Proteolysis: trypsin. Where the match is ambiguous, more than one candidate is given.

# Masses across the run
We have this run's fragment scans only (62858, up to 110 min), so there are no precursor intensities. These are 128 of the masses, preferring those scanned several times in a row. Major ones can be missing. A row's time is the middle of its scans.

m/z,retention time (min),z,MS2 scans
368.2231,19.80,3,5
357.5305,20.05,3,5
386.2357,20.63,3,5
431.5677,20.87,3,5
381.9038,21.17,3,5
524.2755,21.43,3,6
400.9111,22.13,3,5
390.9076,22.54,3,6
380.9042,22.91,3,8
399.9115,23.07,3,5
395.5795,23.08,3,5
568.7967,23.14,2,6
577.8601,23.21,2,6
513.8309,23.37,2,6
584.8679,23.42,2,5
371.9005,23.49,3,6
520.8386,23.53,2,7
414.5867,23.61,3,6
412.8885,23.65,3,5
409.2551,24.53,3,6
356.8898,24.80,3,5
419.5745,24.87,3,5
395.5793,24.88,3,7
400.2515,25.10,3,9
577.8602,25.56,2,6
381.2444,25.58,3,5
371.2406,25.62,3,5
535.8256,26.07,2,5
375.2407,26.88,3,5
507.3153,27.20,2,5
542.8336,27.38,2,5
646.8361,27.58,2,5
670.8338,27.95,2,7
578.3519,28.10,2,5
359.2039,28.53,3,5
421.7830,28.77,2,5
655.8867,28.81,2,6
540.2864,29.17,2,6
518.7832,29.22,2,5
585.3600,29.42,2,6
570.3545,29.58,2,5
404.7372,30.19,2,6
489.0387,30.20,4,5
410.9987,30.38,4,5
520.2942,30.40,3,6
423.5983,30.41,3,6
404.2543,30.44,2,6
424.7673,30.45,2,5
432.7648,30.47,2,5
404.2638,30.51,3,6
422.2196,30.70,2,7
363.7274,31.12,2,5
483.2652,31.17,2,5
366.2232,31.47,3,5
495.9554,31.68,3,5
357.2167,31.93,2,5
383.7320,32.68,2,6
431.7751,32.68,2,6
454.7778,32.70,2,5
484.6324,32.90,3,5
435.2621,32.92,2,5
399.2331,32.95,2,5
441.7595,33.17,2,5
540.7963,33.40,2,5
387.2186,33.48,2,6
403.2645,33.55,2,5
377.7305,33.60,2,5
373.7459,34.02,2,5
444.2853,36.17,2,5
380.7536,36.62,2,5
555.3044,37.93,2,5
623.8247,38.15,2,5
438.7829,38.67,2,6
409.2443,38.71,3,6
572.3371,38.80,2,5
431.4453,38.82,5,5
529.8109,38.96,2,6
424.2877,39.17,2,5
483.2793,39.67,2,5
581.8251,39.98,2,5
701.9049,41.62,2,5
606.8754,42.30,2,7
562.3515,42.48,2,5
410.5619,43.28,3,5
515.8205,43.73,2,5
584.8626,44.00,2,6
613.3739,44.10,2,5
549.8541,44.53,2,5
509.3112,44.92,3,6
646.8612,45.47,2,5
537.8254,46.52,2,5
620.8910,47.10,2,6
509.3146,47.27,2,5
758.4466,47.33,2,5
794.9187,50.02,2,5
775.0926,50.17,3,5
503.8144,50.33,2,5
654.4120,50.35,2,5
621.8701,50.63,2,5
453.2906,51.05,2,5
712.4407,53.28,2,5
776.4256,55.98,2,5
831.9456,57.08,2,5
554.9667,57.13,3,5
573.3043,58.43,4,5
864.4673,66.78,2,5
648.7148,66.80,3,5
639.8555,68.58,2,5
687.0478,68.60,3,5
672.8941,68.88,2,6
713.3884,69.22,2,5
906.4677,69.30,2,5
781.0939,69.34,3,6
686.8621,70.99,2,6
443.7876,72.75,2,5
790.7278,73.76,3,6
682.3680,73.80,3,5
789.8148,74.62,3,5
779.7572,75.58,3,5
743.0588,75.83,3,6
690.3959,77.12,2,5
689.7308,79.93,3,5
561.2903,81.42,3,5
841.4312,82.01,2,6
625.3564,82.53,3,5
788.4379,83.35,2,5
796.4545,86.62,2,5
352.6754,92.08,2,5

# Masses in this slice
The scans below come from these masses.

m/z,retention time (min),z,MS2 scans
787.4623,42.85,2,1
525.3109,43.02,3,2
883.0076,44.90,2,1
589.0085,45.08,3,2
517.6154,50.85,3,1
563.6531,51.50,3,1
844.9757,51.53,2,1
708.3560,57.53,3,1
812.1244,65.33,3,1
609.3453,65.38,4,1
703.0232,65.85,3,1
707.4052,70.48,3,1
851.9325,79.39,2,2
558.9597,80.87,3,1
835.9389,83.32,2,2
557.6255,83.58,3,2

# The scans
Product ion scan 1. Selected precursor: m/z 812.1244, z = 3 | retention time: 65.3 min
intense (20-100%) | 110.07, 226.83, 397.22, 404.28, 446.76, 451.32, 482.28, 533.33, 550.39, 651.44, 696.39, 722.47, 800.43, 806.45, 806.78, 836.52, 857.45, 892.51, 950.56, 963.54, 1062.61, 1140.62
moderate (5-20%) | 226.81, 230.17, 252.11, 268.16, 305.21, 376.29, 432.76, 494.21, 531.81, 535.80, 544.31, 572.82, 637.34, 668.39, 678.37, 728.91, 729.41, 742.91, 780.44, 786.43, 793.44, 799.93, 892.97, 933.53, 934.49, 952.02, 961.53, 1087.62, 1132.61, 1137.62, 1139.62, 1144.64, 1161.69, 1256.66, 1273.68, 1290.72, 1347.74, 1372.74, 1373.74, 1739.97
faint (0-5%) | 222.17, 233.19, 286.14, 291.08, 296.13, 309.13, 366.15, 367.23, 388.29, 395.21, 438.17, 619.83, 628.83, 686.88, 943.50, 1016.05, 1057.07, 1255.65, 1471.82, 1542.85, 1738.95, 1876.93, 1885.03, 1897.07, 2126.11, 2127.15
ID: (tmtpro)-VEYPVAVVEGHNNATVK(tmtpro), probability 99%
Ions assigned: 110.07: Imm-H, 252.11: internal HN, 268.16: internal PVA, 286.14: internal VEG, 305.21: intact tag, 309.13: internal GHN, 366.15: internal HNN, 367.23: internal PVAV, 376.29: a1, 404.28: b1, 438.17: internal EGHN, 451.32: y1, 533.33: b2, 535.80: y7-NH3++, 544.31: y7++, 550.39: y2, 572.82: y8++, 628.83: y9-NH3++, 637.34: y9++, 651.44: y3, 668.39: a3, 678.37: b3-H2O, 686.88: y10++, 696.39: b3, 722.47: y4, 742.91: b11++, 793.44: b4, 799.93: b12++, 800.43: b12++ isotope, 806.45: precursor-NH3+++, 806.78: precursor-NH3+++ isotope, 836.52: y5, 892.51: b5, 933.53: y6-NH3, 950.56: y6, 963.54: b6, 1016.05: y16++, 1062.61: b7, 1087.62: y7, 1144.64: y8, 1161.69: b8, 1256.66: y9-NH3, 1273.68: y9, 1290.72: b9, 1347.74: b10, 1372.74: y10, 1373.74: y10 isotope, 1471.82: y11, 1542.85: y12, 1885.03: y15-NH3

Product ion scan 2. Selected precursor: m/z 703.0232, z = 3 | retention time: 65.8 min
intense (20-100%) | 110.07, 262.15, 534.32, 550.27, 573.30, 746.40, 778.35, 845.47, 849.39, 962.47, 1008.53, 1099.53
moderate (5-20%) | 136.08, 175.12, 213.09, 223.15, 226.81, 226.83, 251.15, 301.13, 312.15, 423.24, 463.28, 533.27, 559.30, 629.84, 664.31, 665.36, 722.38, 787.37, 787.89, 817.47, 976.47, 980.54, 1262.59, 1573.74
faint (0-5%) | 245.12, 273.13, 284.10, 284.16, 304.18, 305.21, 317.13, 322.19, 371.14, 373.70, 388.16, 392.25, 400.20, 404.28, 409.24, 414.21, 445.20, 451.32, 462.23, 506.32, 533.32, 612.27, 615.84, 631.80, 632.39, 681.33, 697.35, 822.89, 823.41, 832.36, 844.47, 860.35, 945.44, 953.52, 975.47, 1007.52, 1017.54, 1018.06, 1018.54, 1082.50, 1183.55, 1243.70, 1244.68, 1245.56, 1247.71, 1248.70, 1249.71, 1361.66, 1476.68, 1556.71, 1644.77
ID: (tmtpro)-SAAPDVYHLANMAAESR, probability 99%
Ions assigned: 110.07: Imm-H, 136.08: Imm-Y, 175.12: y1, 213.09: internal PD, 223.15: internal HL-CO, 245.12: y2-NH3, 251.15: internal HL, 262.15: y2, 273.13: internal YH-CO, 301.13: internal YH, 305.21: intact tag, 312.15: internal PDV, 317.13: internal ANM, 322.19: internal HLA, 388.16: internal ANMA, 392.25: b1, 400.20: internal VYH, 414.21: internal YHL, 445.20: y4-NH3, 462.23: y4, 463.28: b2, 506.32: a3, 533.27: y5, 534.32: b3, 550.27: y10++, 573.30: b8++, 612.27: internal PDVYH, 629.84: b9++, 631.80: y11++, 664.31: y6, 665.36: b10++, 681.33: y12++, 697.35: precursor-NH3+++, 722.38: b11++, 746.40: b5, 778.35: y7, 787.37: y14++, 787.89: b12++, 817.47: a6, 822.89: y15++, 832.36: y8-NH3, 845.47: b6, 849.39: y8, 945.44: y9-NH3, 962.47: y9, 980.54: a7, 1008.53: b7, 1082.50: y10-NH3, 1099.53: y10, 1245.56: y11-NH3, 1262.59: y11, 1361.66: y12, 1476.68: y13, 1556.71: y14-NH3, 1573.74: y14, 1644.77: y15

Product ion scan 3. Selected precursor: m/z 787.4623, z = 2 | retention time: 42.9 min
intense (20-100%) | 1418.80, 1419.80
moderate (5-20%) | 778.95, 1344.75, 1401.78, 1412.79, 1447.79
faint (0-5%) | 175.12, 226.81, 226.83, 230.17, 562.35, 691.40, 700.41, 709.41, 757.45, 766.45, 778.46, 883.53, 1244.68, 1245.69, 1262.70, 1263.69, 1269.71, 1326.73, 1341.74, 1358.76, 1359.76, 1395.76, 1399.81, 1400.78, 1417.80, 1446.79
ID: (ac)-SK(tmtpro)EK(tmtpro)FER, probability 90%
Ions assigned: 175.12: y1, 562.35: b2, 691.40: b3, 700.41: b6++, 778.46: precursor-H2O++, 778.95: precursor-NH3++, 883.53: y4, 1399.81: b6

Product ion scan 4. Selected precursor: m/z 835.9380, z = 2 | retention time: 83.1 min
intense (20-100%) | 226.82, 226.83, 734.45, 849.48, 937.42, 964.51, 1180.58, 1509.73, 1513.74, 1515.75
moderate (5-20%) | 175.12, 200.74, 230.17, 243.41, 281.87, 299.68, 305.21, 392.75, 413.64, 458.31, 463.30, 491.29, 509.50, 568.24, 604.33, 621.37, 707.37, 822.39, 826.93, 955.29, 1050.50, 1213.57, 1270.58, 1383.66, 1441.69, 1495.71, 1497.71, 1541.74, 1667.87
ID: (tmtpro)-WTDDDLYGIIR, probability 99%
Ions assigned: 175.12: y1, 305.21: intact tag, 458.31: y4, 463.30: a1, 491.29: b1, 621.37: y5, 707.37: b3, 734.45: y6, 822.39: b4, 826.93: precursor-H2O++, 849.48: y7, 937.42: b5, 964.51: y8, 1050.50: b6, 1180.58: y10, 1213.57: b7, 1270.58: b8, 1383.66: b9

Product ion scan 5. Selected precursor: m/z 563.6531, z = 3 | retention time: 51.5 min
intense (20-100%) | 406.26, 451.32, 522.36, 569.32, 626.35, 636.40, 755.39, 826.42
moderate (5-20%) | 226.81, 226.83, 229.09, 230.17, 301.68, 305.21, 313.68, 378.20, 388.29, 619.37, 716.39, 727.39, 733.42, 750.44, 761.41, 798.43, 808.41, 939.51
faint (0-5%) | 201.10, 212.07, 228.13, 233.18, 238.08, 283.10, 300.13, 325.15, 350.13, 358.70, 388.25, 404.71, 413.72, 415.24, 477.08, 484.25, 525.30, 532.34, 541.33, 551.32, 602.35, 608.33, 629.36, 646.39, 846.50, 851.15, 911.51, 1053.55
ID: (tmtpro)-TYGEALNNAK(tmtpro), probability 99%
Ions assigned: 201.10: internal NN-CO, 228.13: internal LN, 229.09: internal NN, 300.13: internal NNA, 305.21: intact tag, 350.13: internal YGE, 406.26: b1, 451.32: y1, 522.36: y2, 541.33: a2, 551.32: b2-H2O, 569.32: b2, 608.33: b3-H2O, 619.37: y3-NH3, 626.35: b3, 636.40: y3, 727.39: a4, 733.42: y4-NH3, 750.44: y4, 755.39: b4, 798.43: a5, 808.41: b5-H2O, 826.42: b5, 846.50: y5-NH3, 939.51: b6, 1053.55: b7

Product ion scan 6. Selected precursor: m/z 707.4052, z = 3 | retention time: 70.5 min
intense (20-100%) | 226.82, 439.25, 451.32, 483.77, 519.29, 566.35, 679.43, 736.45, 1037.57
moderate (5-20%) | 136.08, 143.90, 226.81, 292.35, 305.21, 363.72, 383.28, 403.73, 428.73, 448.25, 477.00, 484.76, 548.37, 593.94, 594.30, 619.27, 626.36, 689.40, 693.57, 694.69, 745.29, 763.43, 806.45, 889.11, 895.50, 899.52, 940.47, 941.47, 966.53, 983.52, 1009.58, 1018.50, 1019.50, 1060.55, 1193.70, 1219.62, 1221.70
ID: RIINEPTAAALAYGLDK(tmtpro), probability 99%
Ions assigned: 136.08: Imm-Y, 305.21: intact tag, 383.28: b3, 403.73: b7-H2O++, 439.25: b8-H2O++, 448.25: b8++, 451.32: y1, 483.77: b9++, 519.29: b10++, 566.35: y2, 626.36: b5, 679.43: y3, 736.45: y4, 806.45: b7-H2O, 895.50: b8, 899.52: y5, 966.53: b9, 1009.58: a10, 1037.57: b10, 1193.70: a12, 1221.70: b12

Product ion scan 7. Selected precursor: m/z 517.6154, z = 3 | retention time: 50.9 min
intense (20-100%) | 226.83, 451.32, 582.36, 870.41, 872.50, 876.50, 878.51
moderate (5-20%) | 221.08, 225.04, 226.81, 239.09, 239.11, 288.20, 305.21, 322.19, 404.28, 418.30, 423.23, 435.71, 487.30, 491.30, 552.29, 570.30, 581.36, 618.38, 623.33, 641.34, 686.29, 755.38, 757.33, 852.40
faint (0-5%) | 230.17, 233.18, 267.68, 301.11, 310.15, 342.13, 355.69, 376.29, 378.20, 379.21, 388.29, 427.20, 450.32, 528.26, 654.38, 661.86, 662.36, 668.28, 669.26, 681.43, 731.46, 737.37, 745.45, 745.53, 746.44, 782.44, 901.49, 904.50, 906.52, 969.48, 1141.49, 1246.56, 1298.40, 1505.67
ID: IAHTFANDVMK(tmtpro), probability 99%
Ions assigned: 239.11: internal HT, 301.11: internal AND, 305.21: intact tag, 310.15: internal AHT, 322.19: b3, 378.20: b7++, 423.23: b4, 427.20: b8-NH3++, 435.71: b8++, 451.32: y1, 552.29: b5-H2O, 570.30: b5, 582.36: y2, 623.33: b6-H2O, 641.34: b6, 681.43: y3, 737.37: b7-H2O, 755.38: b7, 852.40: b8-H2O, 870.41: b8, 969.48: b9

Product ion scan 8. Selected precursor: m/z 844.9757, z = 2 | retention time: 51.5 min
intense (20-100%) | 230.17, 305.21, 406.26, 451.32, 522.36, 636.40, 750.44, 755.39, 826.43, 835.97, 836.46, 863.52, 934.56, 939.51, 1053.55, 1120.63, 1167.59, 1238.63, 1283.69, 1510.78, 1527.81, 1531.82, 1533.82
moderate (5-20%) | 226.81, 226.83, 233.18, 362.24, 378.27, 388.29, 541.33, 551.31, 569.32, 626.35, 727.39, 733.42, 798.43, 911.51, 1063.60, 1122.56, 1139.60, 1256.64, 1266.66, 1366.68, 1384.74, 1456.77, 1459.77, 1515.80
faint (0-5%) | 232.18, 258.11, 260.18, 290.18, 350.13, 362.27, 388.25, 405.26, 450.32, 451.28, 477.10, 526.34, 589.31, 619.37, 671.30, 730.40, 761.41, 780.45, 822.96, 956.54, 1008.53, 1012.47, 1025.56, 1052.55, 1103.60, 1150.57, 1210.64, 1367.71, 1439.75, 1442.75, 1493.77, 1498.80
Same neutral mass as scan 5, in a different charge state and at about the same time. Recurring here: scan 5's b4, b5, b6, b7, y1, y2, y3 and y4.
ID: (tmtpro)-TYGEALNNAK(tmtpro), probability 99%
Ions assigned: 258.11: internal GEA, 305.21: intact tag, 350.13: internal YGE, 378.27: a1, 406.26: b1, 451.32: y1, 522.36: y2, 541.33: a2, 551.31: b2-H2O, 569.32: b2, 619.37: y3-NH3, 626.35: b3, 636.40: y3, 727.39: a4, 733.42: y4-NH3, 750.44: y4, 755.39: b4, 798.43: a5, 826.43: b5, 835.97: precursor-H2O++, 836.46: precursor-NH3++, 863.52: y5, 911.51: a6, 934.56: y6, 939.51: b6, 1025.56: a7, 1053.55: b7, 1063.60: y7, 1103.60: y8-NH3, 1120.63: y8, 1139.60: a8, 1150.57: b8-NH3, 1167.59: b8, 1210.64: a9, 1238.63: b9, 1266.66: y9-NH3, 1283.69: y9

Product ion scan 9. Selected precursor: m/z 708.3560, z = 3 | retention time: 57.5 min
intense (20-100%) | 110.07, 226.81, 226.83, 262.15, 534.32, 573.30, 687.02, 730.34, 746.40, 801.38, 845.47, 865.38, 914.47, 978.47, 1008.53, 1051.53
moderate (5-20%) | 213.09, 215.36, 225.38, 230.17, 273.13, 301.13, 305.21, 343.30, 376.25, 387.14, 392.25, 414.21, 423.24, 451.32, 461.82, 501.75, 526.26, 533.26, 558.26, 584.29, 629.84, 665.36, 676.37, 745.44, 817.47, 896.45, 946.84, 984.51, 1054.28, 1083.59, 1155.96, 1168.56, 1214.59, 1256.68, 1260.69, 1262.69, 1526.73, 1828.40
Against scan 2, the neutral mass is about 16.00 Da heavier. The peaks in common include scan 2's b5, b6, b7, b8++, b9++, b10++, y2 and y5. Moved by the same mass, divided by the ion's charge: scan 2's y8 to 865.38, y9 to 978.47, y10++ to 558.26.
ID: (tmtpro)-SAAPDVYHLANM(ox)AAESR, probability 99%
Ions assigned: 110.07: Imm-H, 213.09: internal PD, 262.15: y2, 273.13: internal YH-CO, 301.13: internal YH, 305.21: intact tag, 392.25: b1, 414.21: internal YHL, 526.26: y10-CH4SO++, 533.26: y5, 534.32: b3, 558.26: y10++, 573.30: b8++, 629.84: b9++, 665.36: b10++, 687.02: precursor-CH4SO+++, 730.34: y7-CH4SO, 746.40: b5, 801.38: y8-CH4SO, 817.47: a6, 845.47: b6, 865.38: y8, 914.47: y9-CH4SO, 978.47: y9, 1008.53: b7, 1051.53: y10-CH4SO, 1214.59: y11-CH4SO

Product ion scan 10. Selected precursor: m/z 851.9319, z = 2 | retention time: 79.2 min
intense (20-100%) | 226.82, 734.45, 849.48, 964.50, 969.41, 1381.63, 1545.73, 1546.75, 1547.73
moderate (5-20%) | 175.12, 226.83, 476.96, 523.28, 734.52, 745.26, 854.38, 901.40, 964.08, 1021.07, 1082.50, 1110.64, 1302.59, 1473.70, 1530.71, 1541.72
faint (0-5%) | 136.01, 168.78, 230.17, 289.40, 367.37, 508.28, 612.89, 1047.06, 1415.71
Relative to scan 4, this peptide measures about 31.99 Da heavier. Recurring here: that scan's y1, y6, y7 and y8. Moved by the same mass: that scan's b1 to 523.28, b4 to 854.38, b5 to 969.41, b6 to 1082.50, b8 to 1302.59.
ID: (tmtpro)-W(diox)TDDDLYGIIR, probability 90%
Ions assigned: 175.12: y1, 523.28: b1, 734.45: y6, 849.48: y7, 854.38: b4, 964.50: y8, 969.41: b5, 1082.50: b6, 1302.59: b8

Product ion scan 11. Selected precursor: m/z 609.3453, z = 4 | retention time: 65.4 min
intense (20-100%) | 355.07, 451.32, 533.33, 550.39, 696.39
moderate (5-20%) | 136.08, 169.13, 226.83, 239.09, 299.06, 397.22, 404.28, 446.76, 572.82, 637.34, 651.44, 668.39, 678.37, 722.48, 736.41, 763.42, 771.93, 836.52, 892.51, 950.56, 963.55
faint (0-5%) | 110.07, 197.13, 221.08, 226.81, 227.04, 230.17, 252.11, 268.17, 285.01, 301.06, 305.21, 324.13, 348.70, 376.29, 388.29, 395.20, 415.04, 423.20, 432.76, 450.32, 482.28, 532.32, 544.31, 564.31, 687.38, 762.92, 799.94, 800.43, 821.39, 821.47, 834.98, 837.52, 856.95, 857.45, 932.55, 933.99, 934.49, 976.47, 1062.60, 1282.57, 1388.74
The same neutral mass as scan 1, in a different charge state and at about the same time. The peaks in common include that scan's y1, y2, y3, y4, y6, y7++, y8++ and y9++.
ID: (tmtpro)-VEYPVAVVEGHNNATVK(tmtpro), probability 99%
Ions assigned: 110.07: Imm-H, 136.08: Imm-Y, 169.13: internal PV-CO, 197.13: internal PV, 252.11: internal HN, 268.17: internal PVA, 305.21: intact tag, 324.13: internal EGH, 376.29: a1, 404.28: b1, 423.20: internal VEGH, 451.32: y1, 533.33: b2, 544.31: y7++, 550.39: y2, 564.31: y8-NH3++, 572.82: y8++, 637.34: y9++, 651.44: y3, 668.39: a3, 678.37: b3-H2O, 696.39: b3, 722.48: y4, 736.41: y11++, 762.92: y12-H2O++, 763.42: y12-NH3++, 771.93: y12++, 799.94: b12++, 821.47: y13++, 856.95: b13++, 892.51: b5, 932.55: y6-H2O, 933.99: b15-H2O++, 934.49: b15-NH3++, 950.56: y6, 963.55: b6

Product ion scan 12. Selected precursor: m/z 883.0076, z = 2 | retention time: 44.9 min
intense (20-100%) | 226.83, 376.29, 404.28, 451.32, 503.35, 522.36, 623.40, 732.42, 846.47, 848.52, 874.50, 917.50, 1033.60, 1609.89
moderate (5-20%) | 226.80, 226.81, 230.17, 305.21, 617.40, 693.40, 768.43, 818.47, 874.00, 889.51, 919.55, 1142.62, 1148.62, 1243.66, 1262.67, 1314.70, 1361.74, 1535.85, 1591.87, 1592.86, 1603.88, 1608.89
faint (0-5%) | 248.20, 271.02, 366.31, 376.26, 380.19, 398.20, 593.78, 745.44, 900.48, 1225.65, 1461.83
ID: (tmtpro)-VVNDNAPQTAK(tmtpro), probability 99%
Ions assigned: 305.21: intact tag, 376.29: a1, 398.20: internal APQT, 404.28: b1, 451.32: y1, 503.35: b2, 522.36: y2, 617.40: b3, 623.40: y3, 732.42: b4, 818.47: a5, 846.47: b5, 848.52: y5, 874.00: precursor-H2O++, 874.50: precursor-NH3++, 889.51: a6, 900.48: b6-NH3, 917.50: b6, 919.55: y6, 1033.60: y7, 1142.62: b8, 1148.62: y8, 1225.65: b9-H2O, 1243.66: b9, 1262.67: y9, 1314.70: b10, 1361.74: y10

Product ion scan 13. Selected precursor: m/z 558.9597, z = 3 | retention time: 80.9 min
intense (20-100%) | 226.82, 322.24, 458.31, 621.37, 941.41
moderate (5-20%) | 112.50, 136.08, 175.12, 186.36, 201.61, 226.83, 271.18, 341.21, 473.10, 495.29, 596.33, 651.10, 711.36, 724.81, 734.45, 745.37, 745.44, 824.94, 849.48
Relative to scan 4, this peptide measures about 4.00 Da heavier. Recurring here: that scan's y1, y4, y5, y6 and y7. Moved by the same mass: that scan's b1 to 495.29, b3 to 711.36, b5 to 941.41.
ID: (tmtpro)-W(kyn)TDDDLYGIIR, probability 90%
Ions assigned: 136.08: Imm-Y, 175.12: y1, 271.18: y2-NH3, 458.31: y4, 495.29: b1, 596.33: b2, 621.37: y5, 711.36: b3, 734.45: y6, 849.48: y7, 941.41: b5

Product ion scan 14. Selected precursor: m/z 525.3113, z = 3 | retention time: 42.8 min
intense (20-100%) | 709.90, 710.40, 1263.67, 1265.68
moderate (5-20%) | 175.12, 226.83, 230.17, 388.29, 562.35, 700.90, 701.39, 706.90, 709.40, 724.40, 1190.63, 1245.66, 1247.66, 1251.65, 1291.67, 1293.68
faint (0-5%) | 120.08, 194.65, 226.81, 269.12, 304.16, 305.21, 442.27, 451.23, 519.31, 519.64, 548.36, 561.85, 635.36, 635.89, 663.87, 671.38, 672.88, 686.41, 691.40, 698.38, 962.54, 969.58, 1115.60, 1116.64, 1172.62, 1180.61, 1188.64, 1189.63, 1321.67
The same neutral mass as scan 3, in a different charge state and at about the same time. Recurring here: scan 3's b2, b3 and y1.
ID: (ac)-SK(tmtpro)EK(tmtpro)FER, probability 90%
Ions assigned: 120.08: Imm-F, 175.12: y1, 304.16: y2, 305.21: intact tag, 442.27: y4++, 451.23: y3, 519.31: precursor-H2O+++, 519.64: precursor-NH3+++, 562.35: b2, 635.89: b5++, 691.40: b3

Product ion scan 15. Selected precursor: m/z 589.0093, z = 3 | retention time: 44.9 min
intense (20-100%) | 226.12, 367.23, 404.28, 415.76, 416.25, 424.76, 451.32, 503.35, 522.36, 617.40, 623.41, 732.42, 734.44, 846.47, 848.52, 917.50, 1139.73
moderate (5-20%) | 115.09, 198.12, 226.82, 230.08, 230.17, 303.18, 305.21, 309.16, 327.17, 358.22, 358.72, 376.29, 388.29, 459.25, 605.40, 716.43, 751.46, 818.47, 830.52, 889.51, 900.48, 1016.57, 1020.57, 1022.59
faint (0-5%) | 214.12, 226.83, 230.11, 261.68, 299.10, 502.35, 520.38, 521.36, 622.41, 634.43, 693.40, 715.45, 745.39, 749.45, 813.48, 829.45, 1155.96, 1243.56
Same neutral mass as scan 12, at another charge and at about the same time. The peaks in common include scan 12's b3, b4, b5, b6, y1, y2, y3 and y5.
ID: (tmtpro)-VVNDNAPQTAK(tmtpro), probability 99%
Ions assigned: 198.12: internal PQ-CO, 214.12: internal VN, 226.12: internal PQ, 230.08: internal ND, 230.11: internal QT, 261.68: y2++, 305.21: intact tag, 309.16: internal PQT-H2O, 327.17: internal PQT, 367.23: y4-H2O++, 376.29: a1, 404.28: b1, 415.76: y5-H2O++, 416.25: y5-NH3++, 424.76: y5++, 451.32: y1, 503.35: b2, 522.36: y2, 605.40: y3-H2O, 617.40: b3, 623.41: y3, 732.42: b4, 734.44: y4-NH3, 751.46: y4, 818.47: a5, 829.45: b5-NH3, 846.47: b5, 848.52: y5, 889.51: a6, 900.48: b6-NH3, 917.50: b6, 1016.57: y7-NH3

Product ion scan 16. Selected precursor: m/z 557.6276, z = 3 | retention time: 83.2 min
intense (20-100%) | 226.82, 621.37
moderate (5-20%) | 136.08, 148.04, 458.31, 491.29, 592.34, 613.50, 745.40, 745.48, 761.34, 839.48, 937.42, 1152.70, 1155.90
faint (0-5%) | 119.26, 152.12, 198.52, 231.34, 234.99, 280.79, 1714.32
The same neutral mass as scan 4, in a different charge state and at about the same time. Shared peaks include that scan's b1, b5, y4 and y5.
ID: (tmtpro)-WTDDDLYGIIR, probability 99%
Ions assigned: 136.08: Imm-Y, 458.31: y4, 491.29: b1, 592.34: b2, 621.37: y5, 937.42: b5

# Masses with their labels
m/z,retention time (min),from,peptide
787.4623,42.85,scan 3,(ac)-SK(tmtpro)EK(tmtpro)FER
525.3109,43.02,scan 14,(ac)-SK(tmtpro)EK(tmtpro)FER
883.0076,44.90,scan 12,(tmtpro)-VVNDNAPQTAK(tmtpro)
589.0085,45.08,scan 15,(tmtpro)-VVNDNAPQTAK(tmtpro)
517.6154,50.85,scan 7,IAHTFANDVMK(tmtpro)
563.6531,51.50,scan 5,(tmtpro)-TYGEALNNAK(tmtpro)
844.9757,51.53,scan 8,(tmtpro)-TYGEALNNAK(tmtpro)
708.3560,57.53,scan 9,(tmtpro)-SAAPDVYHLANM(ox)AAESR
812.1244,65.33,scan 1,(tmtpro)-VEYPVAVVEGHNNATVK(tmtpro)
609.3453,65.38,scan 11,(tmtpro)-VEYPVAVVEGHNNATVK(tmtpro)
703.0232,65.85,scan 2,(tmtpro)-SAAPDVYHLANMAAESR
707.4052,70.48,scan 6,RIINEPTAAALAYGLDK(tmtpro)
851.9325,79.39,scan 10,(tmtpro)-W(diox)TDDDLYGIIR
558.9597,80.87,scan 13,(tmtpro)-W(kyn)TDDDLYGIIR
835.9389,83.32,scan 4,(tmtpro)-WTDDDLYGIIR
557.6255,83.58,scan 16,(tmtpro)-WTDDDLYGIIR